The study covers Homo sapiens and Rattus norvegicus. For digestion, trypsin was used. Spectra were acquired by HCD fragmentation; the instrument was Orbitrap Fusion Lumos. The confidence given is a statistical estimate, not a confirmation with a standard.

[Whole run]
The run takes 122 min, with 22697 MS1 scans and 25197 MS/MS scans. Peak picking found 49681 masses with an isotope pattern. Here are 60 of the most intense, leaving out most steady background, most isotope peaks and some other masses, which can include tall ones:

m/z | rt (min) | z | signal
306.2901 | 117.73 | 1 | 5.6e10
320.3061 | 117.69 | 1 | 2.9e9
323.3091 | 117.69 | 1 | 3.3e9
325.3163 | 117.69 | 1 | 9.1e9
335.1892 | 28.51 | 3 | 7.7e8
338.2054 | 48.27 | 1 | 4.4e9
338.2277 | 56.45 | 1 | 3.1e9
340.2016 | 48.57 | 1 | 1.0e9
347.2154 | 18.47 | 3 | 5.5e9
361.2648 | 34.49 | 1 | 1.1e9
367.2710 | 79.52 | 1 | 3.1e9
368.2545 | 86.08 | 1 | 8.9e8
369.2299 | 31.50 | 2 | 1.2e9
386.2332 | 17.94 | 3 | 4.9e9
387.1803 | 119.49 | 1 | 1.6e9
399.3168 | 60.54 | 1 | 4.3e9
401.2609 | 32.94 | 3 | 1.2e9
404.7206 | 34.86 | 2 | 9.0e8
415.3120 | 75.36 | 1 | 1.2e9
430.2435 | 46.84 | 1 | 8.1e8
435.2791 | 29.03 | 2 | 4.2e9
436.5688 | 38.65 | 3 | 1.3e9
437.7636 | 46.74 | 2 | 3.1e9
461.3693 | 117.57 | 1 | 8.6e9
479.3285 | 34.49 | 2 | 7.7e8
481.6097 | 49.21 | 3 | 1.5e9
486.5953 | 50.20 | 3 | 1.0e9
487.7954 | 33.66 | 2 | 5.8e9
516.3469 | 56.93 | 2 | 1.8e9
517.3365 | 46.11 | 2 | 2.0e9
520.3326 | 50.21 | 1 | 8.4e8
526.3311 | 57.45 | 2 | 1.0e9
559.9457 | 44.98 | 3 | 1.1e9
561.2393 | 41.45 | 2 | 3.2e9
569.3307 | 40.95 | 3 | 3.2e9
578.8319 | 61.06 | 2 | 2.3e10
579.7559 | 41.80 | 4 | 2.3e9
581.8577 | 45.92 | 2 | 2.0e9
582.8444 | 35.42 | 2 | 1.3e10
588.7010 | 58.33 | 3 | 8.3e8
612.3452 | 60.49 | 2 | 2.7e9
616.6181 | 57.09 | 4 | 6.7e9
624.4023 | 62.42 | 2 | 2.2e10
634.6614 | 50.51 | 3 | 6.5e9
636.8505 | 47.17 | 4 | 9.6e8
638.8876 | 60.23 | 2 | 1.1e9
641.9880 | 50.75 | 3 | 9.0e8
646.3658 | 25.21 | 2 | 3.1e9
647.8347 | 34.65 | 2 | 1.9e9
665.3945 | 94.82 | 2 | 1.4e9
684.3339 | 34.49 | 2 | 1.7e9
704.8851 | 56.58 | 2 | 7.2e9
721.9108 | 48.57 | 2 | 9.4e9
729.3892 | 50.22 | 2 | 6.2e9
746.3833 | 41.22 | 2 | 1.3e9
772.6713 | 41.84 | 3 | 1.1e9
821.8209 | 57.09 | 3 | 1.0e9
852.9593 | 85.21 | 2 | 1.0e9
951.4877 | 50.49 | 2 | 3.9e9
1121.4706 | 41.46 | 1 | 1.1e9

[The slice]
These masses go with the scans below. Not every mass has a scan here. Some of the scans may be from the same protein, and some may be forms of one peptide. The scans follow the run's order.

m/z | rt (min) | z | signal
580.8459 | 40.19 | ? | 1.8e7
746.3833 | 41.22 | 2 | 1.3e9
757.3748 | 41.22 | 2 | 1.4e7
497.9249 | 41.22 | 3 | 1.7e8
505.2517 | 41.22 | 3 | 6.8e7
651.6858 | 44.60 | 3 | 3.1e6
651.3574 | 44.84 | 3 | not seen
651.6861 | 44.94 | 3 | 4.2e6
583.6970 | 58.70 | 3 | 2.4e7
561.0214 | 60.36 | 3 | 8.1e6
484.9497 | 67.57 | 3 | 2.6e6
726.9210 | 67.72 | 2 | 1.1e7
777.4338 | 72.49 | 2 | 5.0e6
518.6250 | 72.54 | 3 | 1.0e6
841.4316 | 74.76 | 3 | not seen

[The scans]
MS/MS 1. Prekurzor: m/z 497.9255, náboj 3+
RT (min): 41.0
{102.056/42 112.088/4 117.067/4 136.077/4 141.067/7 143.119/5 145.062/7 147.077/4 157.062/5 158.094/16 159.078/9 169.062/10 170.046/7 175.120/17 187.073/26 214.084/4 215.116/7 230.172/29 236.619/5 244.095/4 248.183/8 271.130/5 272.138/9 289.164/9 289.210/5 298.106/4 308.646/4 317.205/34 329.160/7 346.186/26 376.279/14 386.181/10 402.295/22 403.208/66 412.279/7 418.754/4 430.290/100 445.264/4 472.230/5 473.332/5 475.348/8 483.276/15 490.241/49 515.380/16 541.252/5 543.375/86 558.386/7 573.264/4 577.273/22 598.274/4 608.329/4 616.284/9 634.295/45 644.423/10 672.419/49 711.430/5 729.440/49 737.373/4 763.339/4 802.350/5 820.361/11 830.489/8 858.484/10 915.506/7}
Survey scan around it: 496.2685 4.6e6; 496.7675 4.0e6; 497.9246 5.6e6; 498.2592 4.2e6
Labelled peaks: 175.120 is y1 +R, 289.164 is y3 +GG, 346.186 is y4 +G, 403.208 is y5 +G, 490.241 is y6 +S, 577.273 is y7 +S, 634.295 is y8 +G, 763.339 is y9 +E, 820.361 is y10 +G, 317.205 is b1 +[TMT6plex]-S, 430.290 is b2 +L, 543.375 is b3 +L, 672.419 is b4 +E, 729.440 is b5 +G, 858.484 is b6 +E, 915.506 is b7 +G, 158.094 is y1-NH3, 215.116 is y2-NH3, 272.138 is y3-NH3, 329.160 is y4-NH3, 386.181 is y5-NH3, 472.230 is y6-H2O, 236.619 is y6-H2O++, 616.284 is y8-H2O, 308.646 is y8-H2O++, 802.350 is y10-H2O, 412.279 is b2-H2O, 711.430 is b5-H2O, 289.210 is a1, 402.295 is a2, 515.380 is a3, 644.423 is a4, 830.489 is a6, 117.067 is int GS-CO, 145.062 is int GS, 159.078 is int EG-CO, 169.062 is int EG-H2O, 187.073 is int EG, 244.095 is int GEG, 102.056 is E immonium, 112.088 is R-NH3 immonium, 230.172 is cleaved tag
Ranking:
1. [TMT6plex]-SLLEGEGSSGGGGR, 99%
Source protein: Keratin, type I cytoskeletal 10 (KRT10, P13645, Homo sapiens) (or a close relative)

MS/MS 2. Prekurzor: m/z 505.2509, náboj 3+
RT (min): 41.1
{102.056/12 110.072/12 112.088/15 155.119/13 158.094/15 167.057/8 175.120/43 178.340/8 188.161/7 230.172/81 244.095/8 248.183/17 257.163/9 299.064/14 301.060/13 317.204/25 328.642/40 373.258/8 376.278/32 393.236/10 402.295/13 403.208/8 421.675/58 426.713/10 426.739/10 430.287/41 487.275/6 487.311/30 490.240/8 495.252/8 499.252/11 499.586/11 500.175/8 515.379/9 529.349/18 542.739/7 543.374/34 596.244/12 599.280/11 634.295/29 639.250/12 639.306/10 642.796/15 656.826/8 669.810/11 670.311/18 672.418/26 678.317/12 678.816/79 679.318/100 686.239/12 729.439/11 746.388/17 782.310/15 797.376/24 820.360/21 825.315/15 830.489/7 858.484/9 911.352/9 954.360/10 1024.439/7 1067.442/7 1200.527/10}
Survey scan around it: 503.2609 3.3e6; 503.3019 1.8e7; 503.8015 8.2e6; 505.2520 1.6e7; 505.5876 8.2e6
Relative to scan 1, this peptide measures about 21.98 Da heavier. Shared peaks include that scan's b2, b3, b4, b5, y1, y5, y6 and y8.
Labelled peaks: 175.120 is y1 +R, 403.208 is y5, 490.240 is y6 +S, 634.295 is y8 +GS, 421.675 is y10++ +GE[Cation:Na], 542.739 is y12++ +LE, 599.280 is y13++ +L, 317.204 is b1 +[TMT6plex]-S, 430.287 is b2 +L, 543.374 is b3 +L, 672.418 is b4 +E, 729.439 is b5 +G, 158.094 is y1-NH3, 825.315 is y10-NH3, 954.360 is y11-NH3, 1067.442 is y12-NH3, 402.295 is a2, 515.379 is a3, 499.252 is precursor-H2O+++, 102.056 is E immonium, 112.088 is R-NH3 immonium, 230.172 is cleaved tag, 499.586 is precursor-H2O+++ isotope
Ranking:
1. [TMT6plex]-SLLEGEGSSGGGGR with a sodium ion in place of a proton (+21.982 Da); the site is not settled, 90%
Source protein: Keratin, type I cytoskeletal 10 (KRT10, P13645, Homo sapiens) (or a close relative)

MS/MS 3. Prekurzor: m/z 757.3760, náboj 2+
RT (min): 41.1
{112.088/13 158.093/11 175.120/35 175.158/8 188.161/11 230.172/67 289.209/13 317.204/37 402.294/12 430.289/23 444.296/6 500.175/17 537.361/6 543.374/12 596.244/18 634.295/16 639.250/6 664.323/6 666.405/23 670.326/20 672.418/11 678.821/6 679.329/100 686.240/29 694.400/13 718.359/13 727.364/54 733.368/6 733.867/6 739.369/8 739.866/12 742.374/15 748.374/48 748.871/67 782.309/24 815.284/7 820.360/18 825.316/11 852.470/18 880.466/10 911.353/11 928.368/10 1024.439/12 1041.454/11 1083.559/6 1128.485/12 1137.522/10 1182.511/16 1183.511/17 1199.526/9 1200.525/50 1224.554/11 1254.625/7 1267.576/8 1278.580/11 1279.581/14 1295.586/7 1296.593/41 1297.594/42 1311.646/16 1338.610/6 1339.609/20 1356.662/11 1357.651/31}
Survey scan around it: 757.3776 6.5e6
Labelled peaks: 175.120 is y1 +R, 634.295 is y8, 820.360 is y10 +GE, 317.204 is b1 +[TMT6plex]-S, 430.289 is b2 +L, 543.374 is b3 +L, 694.400 is b4 +E[Cation:Na], 880.466 is b6 +GE, 158.093 is y1-NH3, 289.209 is a1, 402.294 is a2, 666.405 is a4, 852.470 is a6, 748.374 is precursor-H2O++, 748.871 is precursor-NH3++, 112.088 is R-NH3 immonium, 230.172 is cleaved tag
Ranking:
1. [TMT6plex]-SLLEGEGSSGGGGR with a sodium ion in place of a proton (+21.982 Da) (unlocalised), 40%
2. anything else, 60%
Source protein: Keratin, type I cytoskeletal 10 (KRT10, P13645, Homo sapiens) (or a close relative), if the peptide is right

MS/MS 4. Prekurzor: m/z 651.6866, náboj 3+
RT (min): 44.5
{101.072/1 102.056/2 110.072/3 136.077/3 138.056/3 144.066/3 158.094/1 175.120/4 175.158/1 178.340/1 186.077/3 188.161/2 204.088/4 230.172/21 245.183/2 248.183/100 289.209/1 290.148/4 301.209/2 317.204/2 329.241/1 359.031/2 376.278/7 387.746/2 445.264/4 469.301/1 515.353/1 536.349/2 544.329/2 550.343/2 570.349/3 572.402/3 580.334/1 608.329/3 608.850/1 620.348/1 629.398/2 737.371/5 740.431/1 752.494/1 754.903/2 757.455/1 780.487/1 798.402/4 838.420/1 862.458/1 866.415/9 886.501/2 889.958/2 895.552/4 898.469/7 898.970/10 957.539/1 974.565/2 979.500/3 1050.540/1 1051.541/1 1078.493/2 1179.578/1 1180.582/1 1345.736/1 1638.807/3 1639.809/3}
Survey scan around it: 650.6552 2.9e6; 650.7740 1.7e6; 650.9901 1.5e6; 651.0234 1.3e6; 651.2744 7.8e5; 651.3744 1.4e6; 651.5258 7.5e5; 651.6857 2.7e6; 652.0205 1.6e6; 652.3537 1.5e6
Labelled peaks: 376.278 is y1 +K[TMT6plex], 387.746 is y4++ +QNR, 974.565 is y6 +AE, 544.329 is y7++ +L, 608.850 is y8++ +Q[Deamidated], 1345.736 is y9 +E, 754.903 is y10++ +Y, 317.204 is b1 +[TMT6plex]-S, 445.264 is b2 +Q, 608.329 is b3 +Y, 737.371 is b4 +E, 866.415 is b5 +Q[Deamidated], 979.500 is b6 +L, 1050.540 is b7 +A, 1179.578 is b8 +E, 515.353 is y2-NH3, 629.398 is y3-NH3, 757.455 is y4-NH3, 886.501 is y5-NH3, 957.539 is y6-NH3, 289.209 is a1, 580.334 is a3, 838.420 is a5, 101.072 is Q immonium, 102.056 is E immonium, 136.077 is Y immonium, 230.172 is cleaved tag, 1051.541 is b7 isotope, 1180.582 is b8 isotope
Ranking:
1. [TMT6plex]-SQYEQ[Deamidated]LAEQNRK[TMT6plex], 99%
Source protein: Keratin, type I cytoskeletal 10 (KRT10, P13645, Homo sapiens) (or a close relative)

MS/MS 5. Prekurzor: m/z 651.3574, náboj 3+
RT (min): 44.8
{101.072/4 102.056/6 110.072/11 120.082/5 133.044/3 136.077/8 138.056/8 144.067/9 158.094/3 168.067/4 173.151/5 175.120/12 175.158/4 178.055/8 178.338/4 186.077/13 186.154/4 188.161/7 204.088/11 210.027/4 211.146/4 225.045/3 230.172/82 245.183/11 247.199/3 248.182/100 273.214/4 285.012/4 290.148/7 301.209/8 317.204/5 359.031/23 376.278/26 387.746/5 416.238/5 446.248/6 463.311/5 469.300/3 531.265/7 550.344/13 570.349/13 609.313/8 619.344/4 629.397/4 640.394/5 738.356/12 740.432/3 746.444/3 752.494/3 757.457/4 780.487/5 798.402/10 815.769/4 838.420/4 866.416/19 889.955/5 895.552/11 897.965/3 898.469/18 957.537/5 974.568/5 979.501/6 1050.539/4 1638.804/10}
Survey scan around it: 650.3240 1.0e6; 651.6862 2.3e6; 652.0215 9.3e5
Against scan 4, the neutral mass is about 0.99 Da lighter. The peaks in common include scan 4's b1, y1, y4++ and y6.
Labelled peaks: 376.278 is y1 +K[TMT6plex], 387.746 is y4++ +QNR, 974.568 is y6 +AE, 317.204 is b1 +[TMT6plex]-S, 629.397 is y3-NH3, 757.457 is y4-NH3, 957.537 is y6-NH3, 101.072 is Q immonium, 102.056 is E immonium, 136.077 is Y immonium, 230.172 is cleaved tag
Ranking:
1. [TMT6plex]-SQYEQLAEQNRK[TMT6plex], 90%
Source protein: Keratin, type I cytoskeletal 10 (KRT10, P13645, Homo sapiens) (or a close relative)

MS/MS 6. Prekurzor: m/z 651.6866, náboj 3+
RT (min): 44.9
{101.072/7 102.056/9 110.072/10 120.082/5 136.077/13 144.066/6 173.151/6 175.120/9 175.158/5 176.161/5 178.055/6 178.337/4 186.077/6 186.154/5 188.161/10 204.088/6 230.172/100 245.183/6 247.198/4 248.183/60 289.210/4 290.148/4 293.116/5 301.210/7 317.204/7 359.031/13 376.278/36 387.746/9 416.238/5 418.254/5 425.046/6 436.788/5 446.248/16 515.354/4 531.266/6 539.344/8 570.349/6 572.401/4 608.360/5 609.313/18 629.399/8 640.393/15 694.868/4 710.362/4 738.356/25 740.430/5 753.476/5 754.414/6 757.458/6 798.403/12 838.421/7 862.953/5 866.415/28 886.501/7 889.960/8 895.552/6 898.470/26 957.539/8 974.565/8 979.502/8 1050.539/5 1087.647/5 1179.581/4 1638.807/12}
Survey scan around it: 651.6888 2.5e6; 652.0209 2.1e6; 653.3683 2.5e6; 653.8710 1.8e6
Same precursor as scan 4 and at about the same time. A modification may sit on another residue here, which would move the fragments between the two sites. The peaks in common include that scan's b1, b5, b6, b7, b8, y1, y4++ and y6.
Labelled peaks: 376.278 is y1 +K[TMT6plex], 387.746 is y4++ +QNR, 974.565 is y6 +AE, 1087.647 is y7 +L, 608.360 is y8++ +Q, 754.414 is y10++ +YE, 317.204 is b1 +[TMT6plex]-S, 446.248 is b2 +Q[Deamidated], 609.313 is b3 +Y, 738.356 is b4 +E, 866.415 is b5 +Q, 979.502 is b6 +L, 1050.539 is b7 +A, 1179.581 is b8 +E, 515.354 is y2-NH3, 629.399 is y3-NH3, 757.458 is y4-NH3, 886.501 is y5-NH3, 957.539 is y6-NH3, 289.210 is a1, 418.254 is a2, 710.362 is a4, 838.421 is a5, 101.072 is Q immonium, 102.056 is E immonium, 136.077 is Y immonium, 230.172 is cleaved tag
Ranking:
1. [TMT6plex]-SQ[Deamidated]YEQLAEQNRK[TMT6plex], 99%
Source protein: Keratin, type I cytoskeletal 10 (KRT10, P13645, Homo sapiens) (or a close relative)

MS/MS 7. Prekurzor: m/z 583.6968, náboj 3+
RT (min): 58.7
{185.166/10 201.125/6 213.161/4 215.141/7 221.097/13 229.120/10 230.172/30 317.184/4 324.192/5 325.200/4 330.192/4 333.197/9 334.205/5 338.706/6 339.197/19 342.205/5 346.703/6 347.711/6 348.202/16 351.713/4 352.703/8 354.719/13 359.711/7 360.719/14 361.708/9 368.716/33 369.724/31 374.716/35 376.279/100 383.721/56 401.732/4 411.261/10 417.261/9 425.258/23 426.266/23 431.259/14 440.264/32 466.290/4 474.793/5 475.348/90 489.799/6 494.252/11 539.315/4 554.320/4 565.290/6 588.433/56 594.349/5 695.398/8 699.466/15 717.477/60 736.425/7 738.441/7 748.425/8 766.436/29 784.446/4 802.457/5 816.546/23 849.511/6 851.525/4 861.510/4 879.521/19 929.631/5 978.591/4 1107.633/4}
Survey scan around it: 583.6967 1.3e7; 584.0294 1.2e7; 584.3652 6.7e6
Labelled peaks: -
Ranking: no reliable match

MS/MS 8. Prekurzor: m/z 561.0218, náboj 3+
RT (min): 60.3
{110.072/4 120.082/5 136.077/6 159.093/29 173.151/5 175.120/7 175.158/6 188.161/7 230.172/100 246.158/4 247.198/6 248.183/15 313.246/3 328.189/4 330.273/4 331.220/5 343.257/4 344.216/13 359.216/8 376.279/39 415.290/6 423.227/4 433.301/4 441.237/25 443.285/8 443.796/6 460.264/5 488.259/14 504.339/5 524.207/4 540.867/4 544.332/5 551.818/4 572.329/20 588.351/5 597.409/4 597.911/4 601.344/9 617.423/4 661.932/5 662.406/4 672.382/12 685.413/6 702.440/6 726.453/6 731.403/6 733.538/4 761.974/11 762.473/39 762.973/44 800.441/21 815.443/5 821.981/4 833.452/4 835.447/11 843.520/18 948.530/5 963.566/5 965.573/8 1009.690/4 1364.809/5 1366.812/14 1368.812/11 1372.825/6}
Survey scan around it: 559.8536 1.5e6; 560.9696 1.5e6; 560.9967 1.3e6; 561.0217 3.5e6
Labelled peaks: 376.279 is y1 +K[TMT6plex], 733.538 is y2 +K[TMT6plex], 1009.690 is y4 +YL, 540.867 is y5++ +A, 597.409 is y6++ +L, 661.932 is y7++ +E, 359.216 is b1 +[TMT6plex]-E, 488.259 is b2 +E, 601.344 is b3 +L, 672.382 is b4 +A, 835.447 is b5 +Y, 948.530 is b6 +L, 331.220 is a1, 460.264 is a2, 136.077 is Y immonium, 230.172 is cleaved tag, 597.911 is y6++ isotope
Ranking:
1. [TMT6plex]-EELAYLK[TMT6plex]K[TMT6plex], 99%
Source protein: Keratin, type I cytoskeletal 10 (KRT10, P13645, Homo sapiens) (or a close relative)

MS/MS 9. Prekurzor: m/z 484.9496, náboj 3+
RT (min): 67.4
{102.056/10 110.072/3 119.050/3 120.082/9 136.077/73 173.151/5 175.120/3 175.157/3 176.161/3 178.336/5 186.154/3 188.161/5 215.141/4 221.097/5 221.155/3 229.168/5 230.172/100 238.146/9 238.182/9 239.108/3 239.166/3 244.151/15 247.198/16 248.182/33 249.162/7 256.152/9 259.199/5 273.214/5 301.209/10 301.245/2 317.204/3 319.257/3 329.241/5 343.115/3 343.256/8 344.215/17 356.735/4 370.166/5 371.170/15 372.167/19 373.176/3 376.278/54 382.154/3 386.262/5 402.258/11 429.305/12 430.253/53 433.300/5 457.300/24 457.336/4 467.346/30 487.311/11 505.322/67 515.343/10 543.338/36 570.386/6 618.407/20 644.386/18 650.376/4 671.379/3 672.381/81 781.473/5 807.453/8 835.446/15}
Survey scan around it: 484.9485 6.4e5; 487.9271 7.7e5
Labelled peaks: 376.278 is y1 +K[TMT6plex], 505.322 is y2 +E, 618.407 is y3 +L, 781.473 is y4 +Y, 301.209 is b1 +[TMT6plex]-A, 430.253 is b2 +E, 543.338 is b3 +I, 672.381 is b4 +E, 835.446 is b5 +Y, 487.311 is y2-H2O, 273.214 is a1, 402.258 is a2, 515.343 is a3, 644.386 is a4, 807.453 is a5, 102.056 is E immonium, 136.077 is Y immonium, 230.172 is cleaved tag
Ranking:
1. [TMT6plex]-AEIEYLEK[TMT6plex], 99%
Source protein: L-selectin (SELL, P14151, Homo sapiens)

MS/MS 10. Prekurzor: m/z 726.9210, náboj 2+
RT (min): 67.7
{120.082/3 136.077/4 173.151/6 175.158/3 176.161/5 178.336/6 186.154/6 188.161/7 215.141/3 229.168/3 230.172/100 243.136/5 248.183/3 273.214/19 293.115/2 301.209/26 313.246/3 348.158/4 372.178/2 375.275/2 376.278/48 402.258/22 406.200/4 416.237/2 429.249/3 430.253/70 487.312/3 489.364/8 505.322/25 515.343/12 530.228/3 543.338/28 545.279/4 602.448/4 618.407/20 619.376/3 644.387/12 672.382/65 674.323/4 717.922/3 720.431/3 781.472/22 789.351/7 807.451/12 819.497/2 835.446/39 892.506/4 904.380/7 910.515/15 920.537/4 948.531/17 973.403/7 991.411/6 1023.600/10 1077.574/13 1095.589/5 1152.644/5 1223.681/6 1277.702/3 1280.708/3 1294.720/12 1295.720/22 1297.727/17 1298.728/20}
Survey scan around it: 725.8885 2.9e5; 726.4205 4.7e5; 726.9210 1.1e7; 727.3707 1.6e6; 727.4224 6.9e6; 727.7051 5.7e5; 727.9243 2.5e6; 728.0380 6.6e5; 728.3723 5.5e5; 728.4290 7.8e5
The same neutral mass as scan 9, in a different charge state and at about the same time. The peaks in common include scan 9's b2, b3, b4, b5, y1, y2, y3 and y4.
Labelled peaks: 376.278 is y1 +K[TMT6plex], 505.322 is y2 +E, 618.407 is y3 +L, 781.472 is y4 +Y, 910.515 is y5 +E, 1023.600 is y6 +I, 1152.644 is y7 +E, 301.209 is b1 +[TMT6plex]-A, 430.253 is b2 +E, 543.338 is b3 +I, 672.382 is b4 +E, 835.446 is b5 +Y, 948.531 is b6 +L, 1077.574 is b7 +E, 487.312 is y2-H2O, 892.506 is y5-H2O, 273.214 is a1, 402.258 is a2, 515.343 is a3, 644.387 is a4, 807.451 is a5, 920.537 is a6, 717.922 is precursor-H2O++, 215.141 is int EI-CO, 243.136 is int EI, 293.115 is int EY, 372.178 is int EIE, 406.200 is int IEY, 136.077 is Y immonium, 230.172 is cleaved tag
Ranking:
1. [TMT6plex]-AEIEYLEK[TMT6plex], 99%
Source protein: L-selectin (SELL, P14151, Homo sapiens)

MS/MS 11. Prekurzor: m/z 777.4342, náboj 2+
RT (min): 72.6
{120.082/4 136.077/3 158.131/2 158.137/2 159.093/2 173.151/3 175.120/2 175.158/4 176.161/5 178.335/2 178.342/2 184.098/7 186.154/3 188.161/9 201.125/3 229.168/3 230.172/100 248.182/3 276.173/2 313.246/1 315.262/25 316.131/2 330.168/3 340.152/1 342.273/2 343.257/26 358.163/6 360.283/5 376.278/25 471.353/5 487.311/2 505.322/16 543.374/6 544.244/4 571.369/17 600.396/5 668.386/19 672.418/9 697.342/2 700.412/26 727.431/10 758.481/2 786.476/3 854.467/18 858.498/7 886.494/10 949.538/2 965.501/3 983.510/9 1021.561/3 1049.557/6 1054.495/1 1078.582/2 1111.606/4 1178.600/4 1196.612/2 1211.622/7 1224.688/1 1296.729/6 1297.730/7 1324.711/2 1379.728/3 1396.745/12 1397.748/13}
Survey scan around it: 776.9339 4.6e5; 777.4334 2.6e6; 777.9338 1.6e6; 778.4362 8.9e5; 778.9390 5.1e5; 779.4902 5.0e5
Labelled peaks: 376.278 is y1 +K[TMT6plex], 505.322 is y2 +E, 668.386 is y3 +Y, 854.467 is y4 +W, 983.510 is y5 +E, 1211.622 is y6 +K[Succinyl], 343.257 is b1 +[TMT6plex]-I, 571.369 is b2 +K[Succinyl], 700.412 is b3 +E, 886.494 is b4 +W, 1049.557 is b5 +Y, 1178.600 is b6 +E, 487.311 is y2-H2O, 965.501 is y5-H2O, 315.262 is a1, 543.374 is a2, 672.418 is a3, 858.498 is a4, 1021.561 is a5, 316.131 is int EW, 330.168 is int K[Succinyl]E-CO, 340.152 is int K[Succinyl]E-H2O, 358.163 is int K[Succinyl]E, 544.244 is int K[Succinyl]EW, 136.077 is Y immonium, 159.093 is W immonium, 230.172 is cleaved tag
Ranking:
1. [TMT6plex]-IK[Succinyl]EWYEK[TMT6plex], 90%
Source protein: Keratin, type I cytoskeletal 10 (KRT10, P13645, Homo sapiens) (or a close relative)

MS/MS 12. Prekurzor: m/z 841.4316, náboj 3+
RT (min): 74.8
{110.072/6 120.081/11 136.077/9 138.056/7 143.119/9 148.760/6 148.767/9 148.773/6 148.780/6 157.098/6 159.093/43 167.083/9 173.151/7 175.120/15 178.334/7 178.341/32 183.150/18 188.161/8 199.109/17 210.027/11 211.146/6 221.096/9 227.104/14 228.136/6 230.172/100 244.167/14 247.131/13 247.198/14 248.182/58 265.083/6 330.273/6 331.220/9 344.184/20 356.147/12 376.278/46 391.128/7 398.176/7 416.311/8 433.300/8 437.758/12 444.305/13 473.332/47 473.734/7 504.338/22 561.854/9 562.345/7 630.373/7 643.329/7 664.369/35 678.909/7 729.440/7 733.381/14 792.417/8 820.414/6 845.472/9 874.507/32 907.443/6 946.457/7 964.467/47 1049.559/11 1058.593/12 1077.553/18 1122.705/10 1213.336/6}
Labelled peaks: 376.278 is y1 +K[TMT6plex], 504.338 is y2 +Q, 664.369 is y3 +C[Carbamidomethyl], 874.507 is y5 +PI, 437.758 is y5++, 1058.593 is y7 +PS, 331.220 is b1 +[TMT6plex]-T, 444.305 is b2 +I, 733.381 is b4 +C[Carbamidomethyl]E, 820.414 is b5 +S, 907.443 is b6 +S, 964.467 is b7 +G, 1077.553 is b8 +I, 946.457 is b7-H2O, 416.311 is a2, 792.417 is a5, 1049.559 is a8, 159.093 is W immonium, 230.172 is cleaved tag
Ranking:
1. [TMT6plex]-TIC[Carbamidomethyl]ESSGIWSNPSPIC[Carbamidomethyl]QK[TMT6plex], 99%
Source protein: L-selectin (SELL, P14151, Homo sapiens)

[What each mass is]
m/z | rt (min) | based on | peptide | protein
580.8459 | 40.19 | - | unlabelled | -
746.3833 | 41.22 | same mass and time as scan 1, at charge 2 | [TMT6plex]-SLLEGEGSSGGGGR | KRT10 (or a close relative)
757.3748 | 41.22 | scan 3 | [TMT6plex]-SLLEGEGSSGGGGR + a sodium ion in place of a proton (+21.982 Da) (site open) (only a guess) | KRT10 (or a close relative), if the peptide is right
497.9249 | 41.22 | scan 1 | [TMT6plex]-SLLEGEGSSGGGGR | KRT10 (or a close relative)
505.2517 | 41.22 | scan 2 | [TMT6plex]-SLLEGEGSSGGGGR plus a sodium ion in place of a proton (+21.982 Da), site not determined | KRT10 (or a close relative)
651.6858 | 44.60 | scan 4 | [TMT6plex]-SQYEQ[Deamidated]LAEQNRK[TMT6plex] | KRT10 (or a close relative)
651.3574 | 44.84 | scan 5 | [TMT6plex]-SQYEQLAEQNRK[TMT6plex] | KRT10 (or a close relative)
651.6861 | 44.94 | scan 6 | [TMT6plex]-SQ[Deamidated]YEQLAEQNRK[TMT6plex] | KRT10 (or a close relative)
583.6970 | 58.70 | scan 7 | unlabelled | -
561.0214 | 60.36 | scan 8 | [TMT6plex]-EELAYLK[TMT6plex]K[TMT6plex] | KRT10 (or a close relative)
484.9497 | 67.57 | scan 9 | [TMT6plex]-AEIEYLEK[TMT6plex] | SELL
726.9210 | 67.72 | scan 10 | [TMT6plex]-AEIEYLEK[TMT6plex] | SELL
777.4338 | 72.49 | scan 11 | [TMT6plex]-IK[Succinyl]EWYEK[TMT6plex] | KRT10 (or a close relative)
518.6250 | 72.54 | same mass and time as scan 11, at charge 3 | [TMT6plex]-IK[Succinyl]EWYEK[TMT6plex] | KRT10 (or a close relative)
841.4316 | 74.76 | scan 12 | [TMT6plex]-TIC[Carbamidomethyl]ESSGIWSNPSPIC[Carbamidomethyl]QK[TMT6plex] | SELL

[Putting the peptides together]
- Scans 1, 2, 4, 5, 6, 8 and 11: 4 peptides of Keratin, type I cytoskeletal 10 (KRT10, P13645, Homo sapiens). These scans cover residues 178-184, 278-285, 323-334 and 451-464 of its 584 residues. 1 of the peptides could also come from a close relative. Scan 3 may belong here too.
- Scans 9, 10 and 12: 2 peptides of L-selectin (SELL, P14151, Homo sapiens). These scans cover residues 71-78 and 301-318 of its 372 residues.